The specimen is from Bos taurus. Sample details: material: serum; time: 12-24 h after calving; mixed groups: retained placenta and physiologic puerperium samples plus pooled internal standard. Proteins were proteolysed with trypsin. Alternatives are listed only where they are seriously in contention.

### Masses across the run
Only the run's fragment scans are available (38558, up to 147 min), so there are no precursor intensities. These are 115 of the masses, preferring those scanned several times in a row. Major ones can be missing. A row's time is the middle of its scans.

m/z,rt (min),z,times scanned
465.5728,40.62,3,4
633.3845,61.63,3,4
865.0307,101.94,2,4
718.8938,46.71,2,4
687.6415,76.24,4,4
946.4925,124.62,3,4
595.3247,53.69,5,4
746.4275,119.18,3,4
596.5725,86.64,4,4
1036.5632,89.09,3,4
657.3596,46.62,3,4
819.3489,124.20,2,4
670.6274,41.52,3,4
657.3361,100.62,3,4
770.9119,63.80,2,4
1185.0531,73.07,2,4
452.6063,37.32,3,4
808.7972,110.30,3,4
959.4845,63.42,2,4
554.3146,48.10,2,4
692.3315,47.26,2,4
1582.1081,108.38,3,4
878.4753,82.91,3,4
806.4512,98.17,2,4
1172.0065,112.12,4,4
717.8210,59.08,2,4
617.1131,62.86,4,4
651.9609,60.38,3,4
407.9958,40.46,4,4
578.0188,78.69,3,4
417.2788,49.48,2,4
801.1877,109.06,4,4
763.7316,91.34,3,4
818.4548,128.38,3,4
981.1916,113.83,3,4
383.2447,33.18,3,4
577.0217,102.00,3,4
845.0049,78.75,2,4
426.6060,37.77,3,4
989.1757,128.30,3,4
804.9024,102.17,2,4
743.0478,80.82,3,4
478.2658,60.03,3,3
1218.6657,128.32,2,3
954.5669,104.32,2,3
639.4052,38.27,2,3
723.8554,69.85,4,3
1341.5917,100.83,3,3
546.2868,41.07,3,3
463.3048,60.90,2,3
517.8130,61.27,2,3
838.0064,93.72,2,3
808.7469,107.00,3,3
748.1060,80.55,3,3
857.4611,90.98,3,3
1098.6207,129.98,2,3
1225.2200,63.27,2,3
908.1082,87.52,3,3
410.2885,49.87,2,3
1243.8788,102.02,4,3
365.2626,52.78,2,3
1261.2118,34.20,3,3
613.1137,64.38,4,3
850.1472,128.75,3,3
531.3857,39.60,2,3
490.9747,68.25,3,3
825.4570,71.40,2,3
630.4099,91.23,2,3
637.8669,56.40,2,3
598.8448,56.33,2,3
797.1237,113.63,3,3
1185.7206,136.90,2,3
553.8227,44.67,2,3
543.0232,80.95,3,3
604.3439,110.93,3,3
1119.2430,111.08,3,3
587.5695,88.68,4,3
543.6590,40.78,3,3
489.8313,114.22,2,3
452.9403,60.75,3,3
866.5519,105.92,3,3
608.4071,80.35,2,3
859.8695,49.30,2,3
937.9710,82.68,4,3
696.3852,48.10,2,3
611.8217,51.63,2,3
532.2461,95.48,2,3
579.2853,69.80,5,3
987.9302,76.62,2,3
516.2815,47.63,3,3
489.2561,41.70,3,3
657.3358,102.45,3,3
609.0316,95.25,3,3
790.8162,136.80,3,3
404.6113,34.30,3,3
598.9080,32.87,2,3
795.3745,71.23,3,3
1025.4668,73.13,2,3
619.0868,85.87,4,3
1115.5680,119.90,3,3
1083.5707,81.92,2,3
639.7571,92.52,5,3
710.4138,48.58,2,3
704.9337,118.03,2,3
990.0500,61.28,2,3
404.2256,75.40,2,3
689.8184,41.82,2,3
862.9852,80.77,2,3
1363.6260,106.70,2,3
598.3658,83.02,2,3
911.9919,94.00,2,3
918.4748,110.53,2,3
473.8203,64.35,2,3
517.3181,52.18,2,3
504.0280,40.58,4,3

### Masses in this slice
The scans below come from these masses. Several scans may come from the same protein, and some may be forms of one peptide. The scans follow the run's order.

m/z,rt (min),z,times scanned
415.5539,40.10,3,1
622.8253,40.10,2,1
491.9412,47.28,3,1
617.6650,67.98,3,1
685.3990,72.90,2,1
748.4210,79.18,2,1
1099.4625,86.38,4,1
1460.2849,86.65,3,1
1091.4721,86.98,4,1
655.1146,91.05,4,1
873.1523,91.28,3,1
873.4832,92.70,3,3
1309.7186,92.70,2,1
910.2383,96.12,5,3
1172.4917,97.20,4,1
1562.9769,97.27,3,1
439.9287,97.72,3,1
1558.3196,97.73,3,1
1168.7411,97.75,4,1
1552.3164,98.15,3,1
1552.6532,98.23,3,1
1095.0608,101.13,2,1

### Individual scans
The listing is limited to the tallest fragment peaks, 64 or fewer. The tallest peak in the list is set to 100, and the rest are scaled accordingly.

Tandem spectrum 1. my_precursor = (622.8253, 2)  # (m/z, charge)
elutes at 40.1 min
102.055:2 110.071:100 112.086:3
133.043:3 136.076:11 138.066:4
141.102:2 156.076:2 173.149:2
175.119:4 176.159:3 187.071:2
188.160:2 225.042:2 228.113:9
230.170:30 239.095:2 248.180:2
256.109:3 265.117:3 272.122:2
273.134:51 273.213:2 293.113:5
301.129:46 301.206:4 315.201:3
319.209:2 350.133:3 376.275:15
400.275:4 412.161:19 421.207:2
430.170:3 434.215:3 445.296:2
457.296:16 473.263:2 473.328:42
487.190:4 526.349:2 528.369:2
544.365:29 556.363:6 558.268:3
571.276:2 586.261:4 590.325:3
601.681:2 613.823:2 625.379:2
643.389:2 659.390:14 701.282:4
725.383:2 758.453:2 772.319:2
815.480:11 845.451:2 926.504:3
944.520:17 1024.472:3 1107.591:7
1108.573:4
Interpreted peaks: 376.275 [y1+]; 473.328 [y2+]; 544.365 [y3+]; 659.390 [y4+]; 758.453 [y5+]; 815.480 [y6+]; 944.520 [y7+]; 1107.591 [y8+]; 301.129 [b2+]; 430.170 [b3+]; 487.190 [b4+]; 586.261 [b5+]; 701.282 [b6+]; 772.319 [b7+]; 526.349 [y3-H2O+]; 926.504 [y7-H2O+]; 412.161 [b3-H2O+]; 273.134 [a2+]; 558.268 [a5+]; 613.823 [prec-H2O++]; 187.071 [int EG]; 265.117 [int YE-CO]; 272.122 [int GVD]; 293.113 [int YE]; 350.133 [int YEG]; 102.055 [imm E]; 110.071 [imm H]; 136.076 [imm Y]; 230.170 [tag ion]
Shortlist:
  HYEGVDAPK(+229.16) (0.99)

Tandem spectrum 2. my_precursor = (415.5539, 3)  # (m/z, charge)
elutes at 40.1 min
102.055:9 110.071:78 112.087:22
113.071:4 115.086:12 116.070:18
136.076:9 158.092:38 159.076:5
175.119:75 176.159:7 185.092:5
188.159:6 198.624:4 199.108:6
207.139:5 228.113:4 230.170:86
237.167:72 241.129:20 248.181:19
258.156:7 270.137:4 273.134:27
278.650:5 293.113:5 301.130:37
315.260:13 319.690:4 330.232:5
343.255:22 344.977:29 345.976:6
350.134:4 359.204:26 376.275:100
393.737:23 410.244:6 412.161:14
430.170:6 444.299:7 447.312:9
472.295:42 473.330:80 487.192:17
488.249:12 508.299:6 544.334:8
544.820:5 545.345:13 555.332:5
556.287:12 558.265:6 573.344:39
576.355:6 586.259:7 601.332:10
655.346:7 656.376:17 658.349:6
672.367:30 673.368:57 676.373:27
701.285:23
Same neutral mass as scan 1, at another charge and at about the same time. Shared peaks include scan 1's b2+, b3+, b4+, b5+, b6+, y1+ and y2+.
Interpreted peaks: 376.275 [y1+]; 473.330 [y2+]; 237.167 [y2++]; 301.130 [b2+]; 430.170 [b3+]; 487.192 [b4+]; 586.259 [b5+]; 701.285 [b6+]; 412.161 [b3-H2O+]; 273.134 [a2+]; 558.265 [a5+]; 350.134 [int YEG]; 102.055 [imm E]; 110.071 [imm H]; 136.076 [imm Y]; 230.170 [tag ion]
Shortlist:
  HYEGVDAPK(+229.16) (0.99)

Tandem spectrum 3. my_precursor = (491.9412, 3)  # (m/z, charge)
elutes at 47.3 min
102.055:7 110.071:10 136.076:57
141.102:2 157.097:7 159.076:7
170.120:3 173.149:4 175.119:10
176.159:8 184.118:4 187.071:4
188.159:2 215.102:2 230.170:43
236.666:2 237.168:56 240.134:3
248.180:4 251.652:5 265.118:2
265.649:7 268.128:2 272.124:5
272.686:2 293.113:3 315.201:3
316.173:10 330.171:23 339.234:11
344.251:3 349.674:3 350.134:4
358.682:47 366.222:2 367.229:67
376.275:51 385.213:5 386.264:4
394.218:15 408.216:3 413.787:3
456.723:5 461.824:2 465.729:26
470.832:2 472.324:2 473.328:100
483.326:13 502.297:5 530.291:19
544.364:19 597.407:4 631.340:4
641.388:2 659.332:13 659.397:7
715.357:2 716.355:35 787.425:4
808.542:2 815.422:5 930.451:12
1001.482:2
Relative to scan 2, this peptide measures about 229.16 Da heavier. Recurring here: that scan's y1+, y2+ and y2++. Shifted by that mass: scan 2's b2+ to 530.291, b3+ to 659.332, b4+ to 716.355, b5+ to 815.422, b6+ to 930.451.
Interpreted peaks: 376.275 [y1+]; 473.328 [y2+]; 237.168 [y2++]; 544.364 [y3+]; 272.686 [y3++]; 659.397 [y4+]; 367.229 [b1+]; 184.118 [b1++]; 530.291 [b2+]; 265.649 [b2++]; 659.332 [b3+]; 330.171 [b3++]; 716.355 [b4+]; 358.682 [b4++]; 815.422 [b5+]; 408.216 [b5++]; 930.451 [b6+]; 465.729 [b6++]; 1001.482 [b7+]; 349.674 [b4-H2O++]; 456.723 [b6-H2O++]; 339.234 [a1+]; 502.297 [a2+]; 631.340 [a3+]; 787.425 [a5+]; 157.097 [int GV]; 159.076 [int EG-CO]; 187.071 [int EG]; 215.102 [int VD]; 265.118 [int YE-CO]; 272.124 [int GVD]; 293.113 [int YE]; 350.134 [int YEG]; 102.055 [imm E]; 110.071 [imm H]; 136.076 [imm Y]; 230.170 [tag ion]
Shortlist:
  (+229.16)-HYEGVDAPK(+229.16) (0.99)

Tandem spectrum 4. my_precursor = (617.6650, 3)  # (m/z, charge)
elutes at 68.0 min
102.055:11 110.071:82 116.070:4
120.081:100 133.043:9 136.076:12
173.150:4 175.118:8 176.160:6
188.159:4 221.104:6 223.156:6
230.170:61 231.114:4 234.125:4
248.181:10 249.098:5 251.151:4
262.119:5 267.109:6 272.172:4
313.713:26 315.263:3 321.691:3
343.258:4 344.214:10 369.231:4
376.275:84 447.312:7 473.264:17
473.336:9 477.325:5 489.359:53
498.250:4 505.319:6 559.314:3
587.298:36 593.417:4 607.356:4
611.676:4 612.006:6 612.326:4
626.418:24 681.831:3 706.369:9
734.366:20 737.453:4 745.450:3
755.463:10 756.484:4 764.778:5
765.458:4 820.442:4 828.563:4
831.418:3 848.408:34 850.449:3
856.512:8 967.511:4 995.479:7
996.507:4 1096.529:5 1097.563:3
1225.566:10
Interpreted peaks: 376.275 [y1+]; 489.359 [y2+]; 626.418 [y3+]; 313.713 [y3++]; 755.463 [y4+]; 856.512 [y5+]; 559.314 [y7++]; 344.214 [b1+]; 587.298 [b3+]; 734.366 [b4+]; 848.408 [b5+]; 995.479 [b6+]; 1096.529 [b7+]; 1225.566 [b8+]; 737.453 [y4-H2O+]; 369.231 [y4-H2O++]; 706.369 [a4+]; 223.156 [int HL-CO]; 234.125 [int NF-CO]; 249.098 [int EH-H2O]; 251.151 [int HL]; 262.119 [int NF]; 267.109 [int EH]; 102.055 [imm E]; 110.071 [imm H]; 120.081 [imm F]; 230.170 [tag ion]
Shortlist:
  (+229.16)-NENFNFTEHLK(+229.16) (0.99)

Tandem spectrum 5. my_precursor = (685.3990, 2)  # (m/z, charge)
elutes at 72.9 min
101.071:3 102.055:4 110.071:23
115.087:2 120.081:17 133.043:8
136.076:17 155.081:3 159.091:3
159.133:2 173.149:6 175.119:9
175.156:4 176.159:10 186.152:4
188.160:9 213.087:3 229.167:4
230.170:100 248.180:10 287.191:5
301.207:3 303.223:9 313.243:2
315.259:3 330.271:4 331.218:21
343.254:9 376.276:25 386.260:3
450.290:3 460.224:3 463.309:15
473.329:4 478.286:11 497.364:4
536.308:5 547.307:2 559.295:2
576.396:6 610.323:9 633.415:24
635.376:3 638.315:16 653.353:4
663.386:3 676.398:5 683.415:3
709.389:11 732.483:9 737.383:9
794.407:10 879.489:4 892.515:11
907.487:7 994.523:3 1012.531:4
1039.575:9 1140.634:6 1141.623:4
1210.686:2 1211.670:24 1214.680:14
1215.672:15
Interpreted peaks: 376.276 [y1+]; 463.309 [y2+]; 576.396 [y3+]; 633.415 [y4+]; 732.483 [y5+]; 892.515 [y6+]; 1039.575 [y7+]; 331.218 [b1+]; 478.286 [b2+]; 638.315 [b3+]; 737.383 [b4+]; 794.407 [b5+]; 907.487 [b6+]; 994.523 [b7+]; 303.223 [a1+]; 450.290 [a2+]; 610.323 [a3+]; 709.389 [a4+]; 676.398 [prec-H2O++]; 120.081 [imm F]; 133.043 [imm C(cam)]; 230.170 [tag ion]
Shortlist:
  (+229.16)-TFC(+57.02)VGLSK(+229.16) (0.99)

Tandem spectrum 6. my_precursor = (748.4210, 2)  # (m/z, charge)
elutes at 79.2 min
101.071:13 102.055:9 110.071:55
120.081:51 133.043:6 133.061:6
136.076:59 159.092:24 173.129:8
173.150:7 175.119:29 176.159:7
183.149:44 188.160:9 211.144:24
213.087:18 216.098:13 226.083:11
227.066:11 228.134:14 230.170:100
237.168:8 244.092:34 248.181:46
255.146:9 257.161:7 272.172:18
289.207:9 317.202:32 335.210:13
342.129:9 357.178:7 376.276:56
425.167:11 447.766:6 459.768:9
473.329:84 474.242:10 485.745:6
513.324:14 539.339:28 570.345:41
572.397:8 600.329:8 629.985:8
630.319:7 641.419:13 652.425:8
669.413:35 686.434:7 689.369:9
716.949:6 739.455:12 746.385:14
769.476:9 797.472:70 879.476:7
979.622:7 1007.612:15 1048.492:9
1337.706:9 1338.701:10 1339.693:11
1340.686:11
Interpreted peaks: 133.061 [y1+]; 317.202 [b1+]; 513.324 [b3+]; 570.345 [b4+]; 669.413 [b5+]; 797.472 [b6+]; 1007.612 [b8+]; 244.092 [y2-H2O+]; 289.207 [a1+]; 641.419 [a5+]; 769.476 [a6+]; 357.178 [int LNE]; 101.071 [imm Q]; 102.055 [imm E]; 230.170 [tag ion]
Shortlist:
  (+229.16)-SPVGVQPILNEN (0.99)

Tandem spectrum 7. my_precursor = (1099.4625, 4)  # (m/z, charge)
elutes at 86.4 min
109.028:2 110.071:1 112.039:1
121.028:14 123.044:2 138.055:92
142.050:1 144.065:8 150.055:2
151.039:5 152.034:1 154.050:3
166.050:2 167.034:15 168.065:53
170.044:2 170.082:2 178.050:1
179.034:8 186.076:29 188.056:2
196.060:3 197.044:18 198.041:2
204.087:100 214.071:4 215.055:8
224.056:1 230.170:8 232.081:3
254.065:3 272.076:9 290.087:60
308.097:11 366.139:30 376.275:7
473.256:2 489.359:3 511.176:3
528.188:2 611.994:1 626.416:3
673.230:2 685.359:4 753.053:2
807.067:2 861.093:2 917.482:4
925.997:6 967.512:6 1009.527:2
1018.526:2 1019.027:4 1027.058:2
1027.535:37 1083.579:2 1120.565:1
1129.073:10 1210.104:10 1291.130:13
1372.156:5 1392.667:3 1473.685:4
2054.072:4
Interpreted peaks: 376.275 [y1+]; 489.359 [y2+]; 626.416 [y3+]; 473.256 [b2+]; 138.055 [oxonium HexNAc fragment]; 144.065 [oxonium HexNAc fragment]; 168.065 [oxonium HexNAc-2H2O]; 186.076 [oxonium HexNAc-H2O]; 204.087 [oxonium HexNAc]; 290.087 [oxonium NeuGc-H2O]; 308.097 [oxonium NeuGc]; 366.139 [oxonium HexHexNAc]; 528.188 [oxonium Hex2HexNAc]; 685.359 [Y1+++]; 753.053 [Y2+++]; 807.067 [Y3+++]; 861.093 [Y4+++]; 925.997 [Y0++]; 1027.535 [Y1++]; 1129.073 [Y2++]; 1210.104 [Y3++]; 1291.130 [Y4++]; 1372.156 [Y5++]; 2054.072 [Y1+]; 110.071 [imm H]; 230.170 [tag ion]
Shortlist:
  (+229.16)-NENFNFTEHLK(+229.16) carrying about 2544 Da of N-glycan of unsettled composition (0.90)

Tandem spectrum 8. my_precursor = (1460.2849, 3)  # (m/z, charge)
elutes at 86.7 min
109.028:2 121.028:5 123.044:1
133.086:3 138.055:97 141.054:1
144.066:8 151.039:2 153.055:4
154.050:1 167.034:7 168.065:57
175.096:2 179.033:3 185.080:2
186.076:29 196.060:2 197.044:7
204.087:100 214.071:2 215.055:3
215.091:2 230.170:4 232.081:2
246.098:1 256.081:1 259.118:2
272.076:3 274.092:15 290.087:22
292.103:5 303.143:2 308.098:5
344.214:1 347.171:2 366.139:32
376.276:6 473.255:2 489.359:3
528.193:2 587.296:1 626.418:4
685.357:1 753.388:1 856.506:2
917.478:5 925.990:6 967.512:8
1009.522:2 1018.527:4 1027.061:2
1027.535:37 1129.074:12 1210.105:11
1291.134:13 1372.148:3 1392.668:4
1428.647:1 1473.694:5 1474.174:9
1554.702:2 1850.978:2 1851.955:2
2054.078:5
Interpreted peaks: 376.276 [y1+]; 489.359 [y2+]; 626.418 [y3+]; 856.506 [y5+]; 344.214 [b1+]; 473.255 [b2+]; 587.296 [b3+]; 138.055 [oxonium HexNAc fragment]; 144.066 [oxonium HexNAc fragment]; 168.065 [oxonium HexNAc-2H2O]; 186.076 [oxonium HexNAc-H2O]; 204.087 [oxonium HexNAc]; 274.092 [oxonium NeuAc-H2O]; 290.087 [oxonium NeuGc-H2O]; 292.103 [oxonium NeuAc]; 308.098 [oxonium NeuGc]; 366.139 [oxonium HexHexNAc]; 528.193 [oxonium Hex2HexNAc]; 685.357 [Y1+++]; 925.990 [Y0++]; 1027.535 [Y1++]; 1129.074 [Y2++]; 1210.105 [Y3++]; 1291.134 [Y4++]; 1372.148 [Y5++]; 1850.978 [Y0+]; 230.170 [tag ion]
Shortlist:
  (+229.16)-NENFN(+2527.86)FTEHLK(+229.16) (0.90)

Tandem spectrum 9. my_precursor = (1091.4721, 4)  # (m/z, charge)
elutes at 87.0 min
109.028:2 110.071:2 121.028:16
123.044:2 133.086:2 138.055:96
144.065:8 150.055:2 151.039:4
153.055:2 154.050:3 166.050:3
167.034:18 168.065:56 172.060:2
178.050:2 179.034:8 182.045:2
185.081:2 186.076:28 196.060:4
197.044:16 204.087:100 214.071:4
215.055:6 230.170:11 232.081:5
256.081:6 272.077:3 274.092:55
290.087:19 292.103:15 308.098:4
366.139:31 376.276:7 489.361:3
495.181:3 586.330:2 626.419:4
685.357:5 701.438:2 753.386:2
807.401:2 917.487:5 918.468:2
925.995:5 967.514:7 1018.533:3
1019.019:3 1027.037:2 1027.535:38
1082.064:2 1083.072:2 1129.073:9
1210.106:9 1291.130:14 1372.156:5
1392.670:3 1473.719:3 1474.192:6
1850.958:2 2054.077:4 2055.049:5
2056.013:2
Interpreted peaks: 376.276 [y1+]; 489.361 [y2+]; 626.419 [y3+]; 138.055 [oxonium HexNAc fragment]; 144.065 [oxonium HexNAc fragment]; 168.065 [oxonium HexNAc-2H2O]; 186.076 [oxonium HexNAc-H2O]; 204.087 [oxonium HexNAc]; 274.092 [oxonium NeuAc-H2O]; 290.087 [oxonium NeuGc-H2O]; 292.103 [oxonium NeuAc]; 308.098 [oxonium NeuGc]; 366.139 [oxonium HexHexNAc]; 685.357 [Y1+++]; 925.995 [Y0++]; 1027.535 [Y1++]; 1129.073 [Y2++]; 1210.106 [Y3++]; 1291.130 [Y4++]; 1372.156 [Y5++]; 1850.958 [Y0+]; 2054.077 [Y1+]; 110.071 [imm H]; 230.170 [tag ion]
Shortlist:
  (+229.16)-NENFN(+2511.86)FTEHLK(+229.16) (0.90)

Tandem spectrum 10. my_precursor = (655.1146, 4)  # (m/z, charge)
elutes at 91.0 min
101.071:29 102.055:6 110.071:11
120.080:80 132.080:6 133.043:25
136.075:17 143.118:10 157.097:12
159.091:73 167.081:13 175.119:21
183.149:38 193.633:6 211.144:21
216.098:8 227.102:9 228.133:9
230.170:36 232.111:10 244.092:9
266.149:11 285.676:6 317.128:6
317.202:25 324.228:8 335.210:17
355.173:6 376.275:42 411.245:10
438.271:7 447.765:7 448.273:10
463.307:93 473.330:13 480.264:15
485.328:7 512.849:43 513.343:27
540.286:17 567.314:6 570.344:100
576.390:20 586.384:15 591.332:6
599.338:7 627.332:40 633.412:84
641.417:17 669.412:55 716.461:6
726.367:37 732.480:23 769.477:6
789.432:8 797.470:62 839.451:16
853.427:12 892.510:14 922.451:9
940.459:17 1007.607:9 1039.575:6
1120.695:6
Compared with scan 6, this peptide measures about 1121.60 Da heavier. The peaks in common include scan 6's b1+, b4+, b5+, b6+ and b8+.
Interpreted peaks: 376.275 [y1+]; 463.307 [y2+]; 576.390 [y3+]; 633.412 [y4+]; 732.480 [y5+]; 892.510 [y6+]; 1039.575 [y7+]; 317.202 [b1+]; 570.344 [b4+]; 669.412 [b5+]; 797.470 [b6+]; 1007.607 [b8+]; 1120.695 [b9+]; 485.328 [a3+]; 641.417 [a5+]; 769.477 [a6+]; 157.097 [int VG]; 183.149 [int PI-CO]; 211.144 [int PI]; 216.098 [int NT]; 228.133 [int VQ]; 244.092 [int NE]; 317.128 [int C(+57.02)VG]; 324.228 [int PIL]; 438.271 [int VQPI]; 567.314 [int PILNE]; 101.071 [imm Q]; 102.055 [imm E]; 120.080 [imm F]; 133.043 [imm C(cam)]; 230.170 [tag ion]
Shortlist:
  (+229.16)-SPVGVQPILNENTFC(+57.02)VGLSK(+229.16) (0.99)
Apparently also in the isolation window: (+229.16)-SYFPESWLWEVHR, charge 3, m/z 655.67; its peaks: 175.119 [y1+]; 411.245 [y3+]; 480.264 [b2+]; 540.286 [y4+]; 627.332 [b3+]; 726.367 [y5+]; 839.451 [y6+]; 853.427 [b5+]; 940.459 [b6+]

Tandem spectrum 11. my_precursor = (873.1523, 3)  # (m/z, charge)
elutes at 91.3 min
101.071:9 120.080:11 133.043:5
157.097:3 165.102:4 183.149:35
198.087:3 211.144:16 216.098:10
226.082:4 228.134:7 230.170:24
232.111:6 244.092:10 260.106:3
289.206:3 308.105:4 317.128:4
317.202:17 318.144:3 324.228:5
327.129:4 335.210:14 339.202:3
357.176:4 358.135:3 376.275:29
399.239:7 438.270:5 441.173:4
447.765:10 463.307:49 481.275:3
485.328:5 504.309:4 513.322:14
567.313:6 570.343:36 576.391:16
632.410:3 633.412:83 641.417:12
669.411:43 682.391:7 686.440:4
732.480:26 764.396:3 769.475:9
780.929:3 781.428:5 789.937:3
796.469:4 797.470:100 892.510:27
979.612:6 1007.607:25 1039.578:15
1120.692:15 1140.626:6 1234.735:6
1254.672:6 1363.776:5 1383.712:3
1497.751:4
Same neutral mass as scan 10, in a different charge state and at about the same time. Recurring here: scan 10's b9+, y1+, y2+, y3+, y4+, y5+, y6+ and y7+.
Interpreted peaks: 376.275 [y1+]; 463.307 [y2+]; 576.391 [y3+]; 633.412 [y4+]; 732.480 [y5+]; 892.510 [y6+]; 1039.578 [y7+]; 1140.626 [y8+]; 1254.672 [y9+]; 1383.712 [y10+]; 1497.751 [y11+]; 317.202 [b1+]; 513.322 [b3+]; 570.343 [b4+]; 669.411 [b5+]; 797.470 [b6+]; 1007.607 [b8+]; 1120.692 [b9+]; 1234.735 [b10+]; 1363.776 [b11+]; 289.206 [a1+]; 485.328 [a3+]; 641.417 [a5+]; 769.475 [a6+]; 979.612 [a8+]; 157.097 [int VG]; 183.149 [int PI-CO]; 198.087 [int NT-H2O]; 211.144 [int PI]; 216.098 [int NT]; 226.082 [int NE-H2O]; 228.134 [int VQ]; 232.111 [int C(+57.02)V-CO]; 244.092 [int NE]; 260.106 [int C(+57.02)V]; 308.105 [int FC(+57.02)]; 317.128 [int C(+57.02)VG]; 324.228 [int PIL]; 339.202 [int QPI]; 357.176 [int LNE]; 358.135 [int NEN]; 438.270 [int VQPI]; 481.275 [int PVGVQ]; 567.313 [int PILNE]; 101.071 [imm Q]; 120.080 [imm F]; 133.043 [imm C(cam)]; 230.170 [tag ion]
Shortlist:
  (+229.16)-SPVGVQPILNENTFC(+57.02)VGLSK(+229.16) (0.99)

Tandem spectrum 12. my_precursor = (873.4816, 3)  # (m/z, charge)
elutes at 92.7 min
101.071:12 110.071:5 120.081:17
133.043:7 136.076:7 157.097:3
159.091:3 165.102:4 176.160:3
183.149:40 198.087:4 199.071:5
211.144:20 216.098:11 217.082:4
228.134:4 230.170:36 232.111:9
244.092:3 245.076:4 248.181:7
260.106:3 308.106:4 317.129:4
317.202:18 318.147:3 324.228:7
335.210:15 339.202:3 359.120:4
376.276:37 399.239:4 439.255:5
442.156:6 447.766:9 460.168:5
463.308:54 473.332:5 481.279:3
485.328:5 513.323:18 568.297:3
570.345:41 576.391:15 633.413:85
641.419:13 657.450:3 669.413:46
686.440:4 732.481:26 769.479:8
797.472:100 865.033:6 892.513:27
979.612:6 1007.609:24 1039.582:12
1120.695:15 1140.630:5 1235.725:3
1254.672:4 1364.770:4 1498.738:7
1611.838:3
Relative to scan 11, this peptide measures about 0.99 Da heavier. The peaks in common include scan 11's y2+, y3+, y4+, y5+, y6+, y7+, y8+ and y9+. Moved by the same mass: that scan's b10+ to 1235.725, b11+ to 1364.770, y11+ to 1498.738.
Interpreted peaks: 376.276 [y1+]; 463.308 [y2+]; 576.391 [y3+]; 633.413 [y4+]; 732.481 [y5+]; 892.513 [y6+]; 1039.582 [y7+]; 1140.630 [y8+]; 1254.672 [y9+]; 1498.738 [y11+]; 1611.838 [y12+]; 317.202 [b1+]; 513.323 [b3+]; 570.345 [b4+]; 669.413 [b5+]; 797.472 [b6+]; 1007.609 [b8+]; 1120.695 [b9+]; 1235.725 [b10+]; 1364.770 [b11+]; 485.328 [a3+]; 641.419 [a5+]; 769.479 [a6+]; 979.612 [a8+]; 157.097 [int VG]; 183.149 [int PI-CO]; 198.087 [int NT-H2O]; 211.144 [int PI]; 216.098 [int NT]; 217.082 [int N(+0.98)E-CO]; 228.134 [int VQ]; 232.111 [int C(+57.02)V-CO]; 244.092 [int EN]; 245.076 [int N(+0.98)E]; 260.106 [int C(+57.02)V]; 308.106 [int FC(+57.02)]; 317.129 [int C(+57.02)VG]; 324.228 [int PIL]; 339.202 [int QPI]; 359.120 [int N(+0.98)EN]; 439.255 [int PILN(+0.98)]; 460.168 [int N(+0.98)ENT]; 481.279 [int PVGVQ]; 568.297 [int PILN(+0.98)E]; 101.071 [imm Q]; 120.081 [imm F]; 133.043 [imm C(cam)]; 230.170 [tag ion]
Shortlist:
  (+229.16)-SPVGVQPILN(+0.98)ENTFC(+57.02)VGLSK(+229.16) (0.99)

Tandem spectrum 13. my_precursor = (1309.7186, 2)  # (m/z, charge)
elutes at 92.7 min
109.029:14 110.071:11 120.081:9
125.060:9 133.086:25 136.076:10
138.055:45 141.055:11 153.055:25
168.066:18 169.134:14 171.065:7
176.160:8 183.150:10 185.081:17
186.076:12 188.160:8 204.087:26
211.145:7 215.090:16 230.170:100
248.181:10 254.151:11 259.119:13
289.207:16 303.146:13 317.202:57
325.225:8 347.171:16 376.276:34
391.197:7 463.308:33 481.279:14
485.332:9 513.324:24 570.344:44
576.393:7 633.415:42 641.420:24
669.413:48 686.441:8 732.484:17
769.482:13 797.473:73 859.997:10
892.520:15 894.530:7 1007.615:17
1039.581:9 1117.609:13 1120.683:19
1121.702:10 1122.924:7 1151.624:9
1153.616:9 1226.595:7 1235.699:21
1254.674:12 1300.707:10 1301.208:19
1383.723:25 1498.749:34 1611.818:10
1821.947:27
The same neutral mass as scan 12, in a different charge state and at about the same time. The peaks in common include scan 12's y3+, y4+, y5+, y6+, y7+, y9+, y11+ and y12+.
Interpreted peaks: 376.276 [y1+]; 463.308 [y2+]; 576.393 [y3+]; 633.415 [y4+]; 732.484 [y5+]; 892.520 [y6+]; 1039.581 [y7+]; 1254.674 [y9+]; 1383.723 [y10+]; 1498.749 [y11+]; 1611.818 [y12+]; 1821.947 [y14+]; 1151.624 [y19++]; 317.202 [b1+]; 513.324 [b3+]; 570.344 [b4+]; 669.413 [b5+]; 797.473 [b6+]; 894.530 [b7+]; 1007.615 [b8+]; 1120.683 [b9+]; 289.207 [a1+]; 485.332 [a3+]; 641.420 [a5+]; 769.482 [a6+]; 1300.707 [prec-H2O++]; 1301.208 [prec-NH3++]; 183.150 [int PI-CO]; 211.145 [int PI]; 254.151 [int PVG]; 481.279 [int PVGVQ]; 120.081 [imm F]; 230.170 [tag ion]
Shortlist:
  (+229.16)-SPVGVQPILN(+0.98)ENTFC(+57.02)VGLSK(+229.16) (0.98)

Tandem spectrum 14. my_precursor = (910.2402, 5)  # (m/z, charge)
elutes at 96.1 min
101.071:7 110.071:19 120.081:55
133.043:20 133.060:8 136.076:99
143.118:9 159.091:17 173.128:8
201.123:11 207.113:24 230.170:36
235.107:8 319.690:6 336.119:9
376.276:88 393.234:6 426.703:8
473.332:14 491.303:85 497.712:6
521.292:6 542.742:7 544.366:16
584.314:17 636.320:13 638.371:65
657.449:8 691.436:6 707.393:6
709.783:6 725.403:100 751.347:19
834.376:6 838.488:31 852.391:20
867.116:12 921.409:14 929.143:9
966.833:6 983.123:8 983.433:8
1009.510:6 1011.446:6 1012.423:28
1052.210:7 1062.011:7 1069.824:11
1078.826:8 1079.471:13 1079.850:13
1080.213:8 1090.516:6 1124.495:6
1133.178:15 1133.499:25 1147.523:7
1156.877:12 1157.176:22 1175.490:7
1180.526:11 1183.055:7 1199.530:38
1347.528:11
Interpreted peaks: 376.276 [y1+]; 491.303 [y2+]; 638.371 [y3+]; 319.690 [y3++]; 725.403 [y4+]; 838.488 [y5+]; 393.234 [b1+]; 521.292 [b2+]; 636.320 [b3+]; 751.347 [b4+]; 852.391 [b5+]; 1012.423 [b6+]; 1175.490 [b7+]; 1347.528 [b9+]; 1078.826 [b24+++]; 1133.178 [b25+++]; 1180.526 [b27+++]; 1199.530 [b28+++]; 707.393 [y4-H2O+]; 834.376 [b5-H2O+]; 173.128 [int LS-CO]; 201.123 [int LS]; 207.113 [int YA-CO]; 235.107 [int YA]; 336.119 [int YGD]; 101.071 [imm Q]; 110.071 [imm H]; 120.081 [imm F]; 133.043 [imm C(cam)]; 136.076 [imm Y]; 159.091 [imm W]; 230.170 [tag ion]
Shortlist:
  (+229.16)-YQDDTC(+57.02)YGDAGSAFVVHDK(+229.16)EDDTWYAAGILSFDK(+229.16) (0.99)

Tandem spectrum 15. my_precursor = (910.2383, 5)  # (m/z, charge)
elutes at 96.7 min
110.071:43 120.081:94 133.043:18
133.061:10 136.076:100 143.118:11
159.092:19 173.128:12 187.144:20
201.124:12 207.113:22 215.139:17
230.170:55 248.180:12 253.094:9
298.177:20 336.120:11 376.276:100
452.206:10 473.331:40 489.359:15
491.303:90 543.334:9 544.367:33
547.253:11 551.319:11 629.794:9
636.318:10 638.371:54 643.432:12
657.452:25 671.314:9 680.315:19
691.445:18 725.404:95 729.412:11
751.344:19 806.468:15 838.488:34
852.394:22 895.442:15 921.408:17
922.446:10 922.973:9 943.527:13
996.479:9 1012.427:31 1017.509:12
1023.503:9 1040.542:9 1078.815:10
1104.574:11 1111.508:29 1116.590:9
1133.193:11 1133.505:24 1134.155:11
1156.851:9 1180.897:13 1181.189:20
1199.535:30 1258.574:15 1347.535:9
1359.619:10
Same precursor as scan 14. Shared peaks include that scan's b9+, b24+++, b28+++, y1+, y2+, y3+, y4+ and y5+.
Interpreted peaks: 376.276 [y1+]; 491.303 [y2+]; 638.371 [y3+]; 725.404 [y4+]; 838.488 [y5+]; 636.318 [b3+]; 751.344 [b4+]; 852.394 [b5+]; 1012.427 [b6+]; 1347.535 [b9+]; 1078.815 [b24+++]; 1156.851 [b26+++]; 1199.535 [b28+++]; 173.128 [int LS-CO]; 201.124 [int LS]; 253.094 [int HD]; 336.120 [int YGD]; 110.071 [imm H]; 120.081 [imm F]; 133.043 [imm C(cam)]; 136.076 [imm Y]; 159.092 [imm W]; 230.170 [tag ion]
Shortlist:
  (+229.16)-YQDDTC(+57.02)YGDAGSAFVVHDK(+229.16)EDDTWYAAGILSFDK(+229.16) (0.90)

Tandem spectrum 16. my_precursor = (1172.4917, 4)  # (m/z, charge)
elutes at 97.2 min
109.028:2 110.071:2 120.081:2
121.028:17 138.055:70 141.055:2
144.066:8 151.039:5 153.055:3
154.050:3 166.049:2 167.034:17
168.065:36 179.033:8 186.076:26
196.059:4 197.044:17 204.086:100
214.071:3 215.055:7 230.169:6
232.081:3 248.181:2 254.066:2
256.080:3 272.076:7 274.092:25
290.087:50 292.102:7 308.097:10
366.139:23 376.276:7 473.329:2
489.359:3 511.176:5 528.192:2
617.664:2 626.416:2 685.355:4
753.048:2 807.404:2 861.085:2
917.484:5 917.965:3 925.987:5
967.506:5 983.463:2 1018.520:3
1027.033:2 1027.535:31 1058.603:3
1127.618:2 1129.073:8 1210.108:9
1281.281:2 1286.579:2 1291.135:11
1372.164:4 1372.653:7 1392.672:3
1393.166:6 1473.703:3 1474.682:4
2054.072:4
Interpreted peaks: 376.276 [y1+]; 489.359 [y2+]; 626.416 [y3+]; 138.055 [oxonium HexNAc fragment]; 144.066 [oxonium HexNAc fragment]; 168.065 [oxonium HexNAc-2H2O]; 186.076 [oxonium HexNAc-H2O]; 204.086 [oxonium HexNAc]; 274.092 [oxonium NeuAc-H2O]; 290.087 [oxonium NeuGc-H2O]; 292.102 [oxonium NeuAc]; 308.097 [oxonium NeuGc]; 366.139 [oxonium HexHexNAc]; 528.192 [oxonium Hex2HexNAc]; 617.664 [Y0+++]; 685.355 [Y1+++]; 753.048 [Y2+++]; 861.085 [Y4+++]; 925.987 [Y0++]; 1027.535 [Y1++]; 1129.073 [Y2++]; 1210.108 [Y3++]; 1291.135 [Y4++]; 1372.164 [Y5++]; 2054.072 [Y1+]; 110.071 [imm H]; 120.081 [imm F]; 230.169 [tag ion]
Shortlist:
  (+229.16)-NENFN(+2835.97)FTEHLK(+229.16) (0.90)

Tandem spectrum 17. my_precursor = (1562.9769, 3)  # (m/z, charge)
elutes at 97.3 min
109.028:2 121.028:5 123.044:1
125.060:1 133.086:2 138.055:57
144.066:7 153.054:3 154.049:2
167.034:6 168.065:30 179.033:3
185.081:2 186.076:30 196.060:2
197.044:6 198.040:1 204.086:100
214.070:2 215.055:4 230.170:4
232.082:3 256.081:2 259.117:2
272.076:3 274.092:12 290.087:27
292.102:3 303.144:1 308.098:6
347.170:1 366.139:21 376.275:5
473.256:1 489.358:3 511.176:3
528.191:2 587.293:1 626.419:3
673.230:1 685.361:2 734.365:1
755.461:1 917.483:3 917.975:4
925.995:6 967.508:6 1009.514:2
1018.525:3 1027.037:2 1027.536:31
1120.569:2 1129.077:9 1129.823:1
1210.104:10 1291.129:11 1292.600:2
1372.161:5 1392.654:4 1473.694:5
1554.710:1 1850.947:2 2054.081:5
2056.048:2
Interpreted peaks: 376.275 [y1+]; 489.358 [y2+]; 626.419 [y3+]; 755.461 [y4+]; 473.256 [b2+]; 587.293 [b3+]; 734.365 [b4+]; 138.055 [oxonium HexNAc fragment]; 144.066 [oxonium HexNAc fragment]; 168.065 [oxonium HexNAc-2H2O]; 186.076 [oxonium HexNAc-H2O]; 204.086 [oxonium HexNAc]; 274.092 [oxonium NeuAc-H2O]; 290.087 [oxonium NeuGc-H2O]; 292.102 [oxonium NeuAc]; 308.098 [oxonium NeuGc]; 366.139 [oxonium HexHexNAc]; 528.191 [oxonium Hex2HexNAc]; 685.361 [Y1+++]; 925.995 [Y0++]; 1027.536 [Y1++]; 1129.077 [Y2++]; 1210.104 [Y3++]; 1291.129 [Y4++]; 1372.161 [Y5++]; 230.170 [tag ion]
Shortlist:
  (+229.16)-NENFN(+2835.97)FTEHLK(+229.16) (0.90)

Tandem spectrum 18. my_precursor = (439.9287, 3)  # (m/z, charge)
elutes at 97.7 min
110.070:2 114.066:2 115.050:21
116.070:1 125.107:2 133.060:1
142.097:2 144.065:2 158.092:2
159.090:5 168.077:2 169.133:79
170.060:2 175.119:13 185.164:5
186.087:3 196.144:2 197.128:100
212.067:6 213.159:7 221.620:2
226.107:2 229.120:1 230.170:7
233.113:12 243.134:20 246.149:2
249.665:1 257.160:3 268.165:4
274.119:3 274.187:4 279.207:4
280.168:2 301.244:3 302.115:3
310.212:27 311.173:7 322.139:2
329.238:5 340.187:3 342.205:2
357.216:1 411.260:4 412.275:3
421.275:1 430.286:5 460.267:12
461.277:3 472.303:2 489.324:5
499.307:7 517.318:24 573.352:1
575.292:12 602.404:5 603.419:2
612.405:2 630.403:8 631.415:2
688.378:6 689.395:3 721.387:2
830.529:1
Interpreted peaks: 175.119 [y1+]; 274.187 [y2+]; 460.267 [y3+]; 575.292 [y4+]; 688.378 [y5+]; 329.238 [b1+]; 430.286 [b2+]; 517.318 [b3+]; 630.403 [b4+]; 158.092 [y1-NH3+]; 257.160 [y2-NH3+]; 412.275 [b2-H2O+]; 499.307 [b3-H2O+]; 301.244 [a1+]; 489.324 [a3+]; 602.404 [a4+]; 342.205 [int ILD]; 159.090 [imm W]; 230.170 [tag ion]
Shortlist:
  (+229.16)-VTSILDWVR (0.99)

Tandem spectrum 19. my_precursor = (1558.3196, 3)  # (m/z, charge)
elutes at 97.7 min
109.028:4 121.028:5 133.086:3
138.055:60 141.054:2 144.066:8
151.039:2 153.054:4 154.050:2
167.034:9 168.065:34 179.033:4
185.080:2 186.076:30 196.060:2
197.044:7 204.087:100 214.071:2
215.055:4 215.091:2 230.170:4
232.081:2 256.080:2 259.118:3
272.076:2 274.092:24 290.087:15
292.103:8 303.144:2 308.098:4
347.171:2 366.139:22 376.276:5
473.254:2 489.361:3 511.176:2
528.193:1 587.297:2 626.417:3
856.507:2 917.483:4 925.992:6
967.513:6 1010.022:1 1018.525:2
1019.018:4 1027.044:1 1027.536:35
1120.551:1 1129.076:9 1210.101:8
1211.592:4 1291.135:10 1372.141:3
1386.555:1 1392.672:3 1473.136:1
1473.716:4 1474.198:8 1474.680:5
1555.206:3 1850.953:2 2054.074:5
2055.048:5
Interpreted peaks: 376.276 [y1+]; 489.361 [y2+]; 626.417 [y3+]; 856.507 [y5+]; 473.254 [b2+]; 587.297 [b3+]; 138.055 [oxonium HexNAc fragment]; 144.066 [oxonium HexNAc fragment]; 168.065 [oxonium HexNAc-2H2O]; 186.076 [oxonium HexNAc-H2O]; 204.087 [oxonium HexNAc]; 290.087 [oxonium NeuGc-H2O]; 308.098 [oxonium NeuGc]; 366.139 [oxonium HexHexNAc]; 528.193 [oxonium Hex2HexNAc]; 925.992 [Y0++]; 1027.536 [Y1++]; 1129.076 [Y2++]; 1210.101 [Y3++]; 1372.141 [Y5++]; 230.170 [tag ion]
Shortlist:
  (+229.16)-NENFNFTEHLK(+229.16) carrying about 2822 Da of N-glycan of unsettled composition (0.90)

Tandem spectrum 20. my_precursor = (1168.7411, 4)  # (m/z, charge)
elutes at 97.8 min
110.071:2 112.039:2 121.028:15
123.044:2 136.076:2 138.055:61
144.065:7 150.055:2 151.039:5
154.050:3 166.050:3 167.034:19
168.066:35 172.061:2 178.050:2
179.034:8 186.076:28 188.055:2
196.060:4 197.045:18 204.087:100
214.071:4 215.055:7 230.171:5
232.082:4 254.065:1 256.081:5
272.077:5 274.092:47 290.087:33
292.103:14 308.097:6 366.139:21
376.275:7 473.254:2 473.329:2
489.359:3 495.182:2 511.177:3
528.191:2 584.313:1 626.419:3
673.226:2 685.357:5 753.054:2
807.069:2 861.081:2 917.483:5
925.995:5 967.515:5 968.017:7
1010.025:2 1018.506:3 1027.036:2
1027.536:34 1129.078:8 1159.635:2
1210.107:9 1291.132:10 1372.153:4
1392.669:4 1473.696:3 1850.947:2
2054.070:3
Interpreted peaks: 376.275 [y1+]; 489.359 [y2+]; 626.419 [y3+]; 473.254 [b2+]; 138.055 [oxonium HexNAc fragment]; 144.065 [oxonium HexNAc fragment]; 168.066 [oxonium HexNAc-2H2O]; 186.076 [oxonium HexNAc-H2O]; 204.087 [oxonium HexNAc]; 274.092 [oxonium NeuAc-H2O]; 292.103 [oxonium NeuAc]; 366.139 [oxonium HexHexNAc]; 528.191 [oxonium Hex2HexNAc]; 685.357 [Y1+++]; 753.054 [Y2+++]; 807.069 [Y3+++]; 861.081 [Y4+++]; 925.995 [Y0++]; 1027.536 [Y1++]; 1129.078 [Y2++]; 1210.107 [Y3++]; 1291.132 [Y4++]; 1372.153 [Y5++]; 1850.947 [Y0+]; 2054.070 [Y1+]; 110.071 [imm H]; 230.171 [tag ion]
Shortlist:
  (+229.16)-NENFNFTEHLK(+229.16) with an N-glycan of about 2821 Da, composition not settled (0.90)

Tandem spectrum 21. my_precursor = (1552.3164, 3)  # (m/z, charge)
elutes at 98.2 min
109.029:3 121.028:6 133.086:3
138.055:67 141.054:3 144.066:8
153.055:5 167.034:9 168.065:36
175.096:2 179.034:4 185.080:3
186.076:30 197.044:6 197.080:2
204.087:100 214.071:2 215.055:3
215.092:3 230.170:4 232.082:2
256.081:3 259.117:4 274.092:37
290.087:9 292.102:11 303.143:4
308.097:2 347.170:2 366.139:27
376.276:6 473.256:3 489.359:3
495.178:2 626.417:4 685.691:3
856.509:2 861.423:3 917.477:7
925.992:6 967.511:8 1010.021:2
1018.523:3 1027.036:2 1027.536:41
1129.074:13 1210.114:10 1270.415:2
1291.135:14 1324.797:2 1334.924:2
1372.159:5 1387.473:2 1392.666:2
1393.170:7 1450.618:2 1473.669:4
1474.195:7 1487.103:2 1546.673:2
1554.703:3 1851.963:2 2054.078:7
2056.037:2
Interpreted peaks: 376.276 [y1+]; 489.359 [y2+]; 626.417 [y3+]; 856.509 [y5+]; 473.256 [b2+]; 138.055 [oxonium HexNAc fragment]; 144.066 [oxonium HexNAc fragment]; 168.065 [oxonium HexNAc-2H2O]; 186.076 [oxonium HexNAc-H2O]; 204.087 [oxonium HexNAc]; 274.092 [oxonium NeuAc-H2O]; 292.102 [oxonium NeuAc]; 366.139 [oxonium HexHexNAc]; 925.992 [Y0++]; 1027.536 [Y1++]; 1129.074 [Y2++]; 1291.135 [Y4++]; 1372.159 [Y5++]; 230.170 [tag ion]
Shortlist:
  (+229.16)-NENFNFTEHLK(+229.16) with an N-glycan of about 2804 Da, composition not settled (0.90)

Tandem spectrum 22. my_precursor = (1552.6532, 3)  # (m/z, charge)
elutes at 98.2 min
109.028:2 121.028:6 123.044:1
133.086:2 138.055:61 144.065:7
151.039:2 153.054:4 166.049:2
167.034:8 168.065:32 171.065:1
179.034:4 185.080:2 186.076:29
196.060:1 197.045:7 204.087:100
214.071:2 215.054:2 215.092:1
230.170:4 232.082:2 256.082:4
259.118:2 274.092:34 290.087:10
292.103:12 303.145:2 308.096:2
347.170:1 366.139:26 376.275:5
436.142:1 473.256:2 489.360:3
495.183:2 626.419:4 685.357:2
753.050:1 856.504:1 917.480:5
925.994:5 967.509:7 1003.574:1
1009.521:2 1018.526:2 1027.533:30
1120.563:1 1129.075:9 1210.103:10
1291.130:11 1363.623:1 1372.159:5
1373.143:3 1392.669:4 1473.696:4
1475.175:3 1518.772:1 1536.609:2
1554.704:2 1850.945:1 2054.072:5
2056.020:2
Interpreted peaks: 376.275 [y1+]; 489.360 [y2+]; 626.419 [y3+]; 856.504 [y5+]; 1003.574 [y6+]; 473.256 [b2+]; 138.055 [oxonium HexNAc fragment]; 144.065 [oxonium HexNAc fragment]; 168.065 [oxonium HexNAc-2H2O]; 186.076 [oxonium HexNAc-H2O]; 204.087 [oxonium HexNAc]; 290.087 [oxonium NeuGc-H2O]; 308.096 [oxonium NeuGc]; 366.139 [oxonium HexHexNAc]; 685.357 [Y1+++]; 753.050 [Y2+++]; 925.994 [Y0++]; 1027.533 [Y1++]; 1129.075 [Y2++]; 1210.103 [Y3++]; 1291.130 [Y4++]; 1372.159 [Y5++]; 2054.072 [Y1+]; 230.170 [tag ion]
Shortlist:
  (+229.16)-NENFNFTEHLK(+229.16), glycosylated (about 2805 Da of glycan, composition uncertain) (0.90)

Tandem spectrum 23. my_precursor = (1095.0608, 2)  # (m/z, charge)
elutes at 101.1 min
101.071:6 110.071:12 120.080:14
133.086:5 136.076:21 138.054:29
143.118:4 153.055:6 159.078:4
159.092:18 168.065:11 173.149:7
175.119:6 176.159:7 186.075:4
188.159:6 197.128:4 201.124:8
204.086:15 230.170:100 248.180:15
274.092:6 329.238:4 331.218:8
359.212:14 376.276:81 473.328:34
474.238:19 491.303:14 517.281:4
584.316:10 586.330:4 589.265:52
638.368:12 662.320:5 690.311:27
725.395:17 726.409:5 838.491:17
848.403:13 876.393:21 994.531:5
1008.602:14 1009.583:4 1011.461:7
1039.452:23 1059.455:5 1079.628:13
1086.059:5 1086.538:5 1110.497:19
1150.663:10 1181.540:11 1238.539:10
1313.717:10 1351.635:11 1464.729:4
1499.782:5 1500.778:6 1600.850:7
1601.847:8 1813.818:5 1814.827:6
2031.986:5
Compared with scan 15, the neutral mass is about 2358.05 Da lighter. Recurring here: that scan's y1+, y2+, y3+, y4+ and y5+.
Interpreted peaks: 376.276 [y1+]; 491.303 [y2+]; 638.368 [y3+]; 725.395 [y4+]; 838.491 [y5+]; 1008.602 [y7+]; 1079.628 [y8+]; 1150.663 [y9+]; 1313.717 [y10+]; 1499.782 [y11+]; 1600.850 [y12+]; 359.212 [b1+]; 474.238 [b2+]; 589.265 [b3+]; 690.311 [b4+]; 876.393 [b5+]; 1039.452 [b6+]; 1110.497 [b7+]; 1181.540 [b8+]; 1238.539 [b9+]; 1351.635 [b10+]; 1464.729 [b11+]; 1813.818 [b14+]; 331.218 [a1+]; 662.320 [a4+]; 1011.461 [a6+]; 1086.059 [prec-H2O++]; 1086.538 [prec-NH3++]; 201.124 [int LS]; 120.080 [imm F]; 136.076 [imm Y]; 159.092 [imm W]; 230.170 [tag ion]; 1500.778 [y11+ M+1]; 1601.847 [y12+ M+1]; 1814.827 [b14+ M+1]
Shortlist:
  (+229.16)-EDDTWYAAGILSFDK(+229.16) (0.99)

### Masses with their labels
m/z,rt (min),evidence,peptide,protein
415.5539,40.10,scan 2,HYEGVDAPK(+229.16),HP
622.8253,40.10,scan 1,HYEGVDAPK(+229.16),HP
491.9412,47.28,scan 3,(+229.16)-HYEGVDAPK(+229.16),HP
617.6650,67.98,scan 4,(+229.16)-NENFNFTEHLK(+229.16),HP
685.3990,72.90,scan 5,(+229.16)-TFC(+57.02)VGLSK(+229.16),HP
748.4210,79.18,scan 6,(+229.16)-SPVGVQPILNEN,HP
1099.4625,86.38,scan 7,(+229.16)-NENFNFTEHLK(+229.16) carrying about 2544 Da of N-glycan of unsettled composition,HP
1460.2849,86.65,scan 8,(+229.16)-NENFN(+2527.86)FTEHLK(+229.16),HP
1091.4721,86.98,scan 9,(+229.16)-NENFN(+2511.86)FTEHLK(+229.16),HP
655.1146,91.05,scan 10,(+229.16)-SPVGVQPILNENTFC(+57.02)VGLSK(+229.16),HP
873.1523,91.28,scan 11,(+229.16)-SPVGVQPILNENTFC(+57.02)VGLSK(+229.16),HP
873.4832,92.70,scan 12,(+229.16)-SPVGVQPILN(+0.98)ENTFC(+57.02)VGLSK(+229.16),HP
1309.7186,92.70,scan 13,(+229.16)-SPVGVQPILN(+0.98)ENTFC(+57.02)VGLSK(+229.16),HP
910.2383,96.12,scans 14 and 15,(+229.16)-YQDDTC(+57.02)YGDAGSAFVVHDK(+229.16)EDDTWYAAGILSFDK(+229.16),HP
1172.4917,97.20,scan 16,(+229.16)-NENFN(+2835.97)FTEHLK(+229.16),HP
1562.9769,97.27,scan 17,(+229.16)-NENFN(+2835.97)FTEHLK(+229.16),HP
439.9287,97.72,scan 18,(+229.16)-VTSILDWVR,HP
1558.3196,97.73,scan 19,"(+229.16)-NENFNFTEHLK(+229.16), glycosylated (about 2822 Da of glycan, composition uncertain)",HP
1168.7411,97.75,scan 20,(+229.16)-NENFNFTEHLK(+229.16) carrying about 2821 Da of N-glycan of unsettled composition,HP
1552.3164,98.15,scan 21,"(+229.16)-NENFNFTEHLK(+229.16), glycosylated (about 2804 Da of glycan, composition uncertain)",HP
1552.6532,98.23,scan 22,(+229.16)-NENFNFTEHLK(+229.16) plus an N-glycan near 2805 Da; its composition is open,HP
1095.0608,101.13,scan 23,(+229.16)-EDDTWYAAGILSFDK(+229.16),HP

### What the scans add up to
- Scans 1, 2, 3, 4, 5, 6, 7, 8, 9, 10, 11, 12, 13, 14, 15, 16, 17, 18, 19, 20, 21, 22 and 23: 8 peptides of Haptoglobin (HP, Q2TBU0). These scans cover residues 282-292, 307-315, 321-374 and 387-395 of its 401 residues.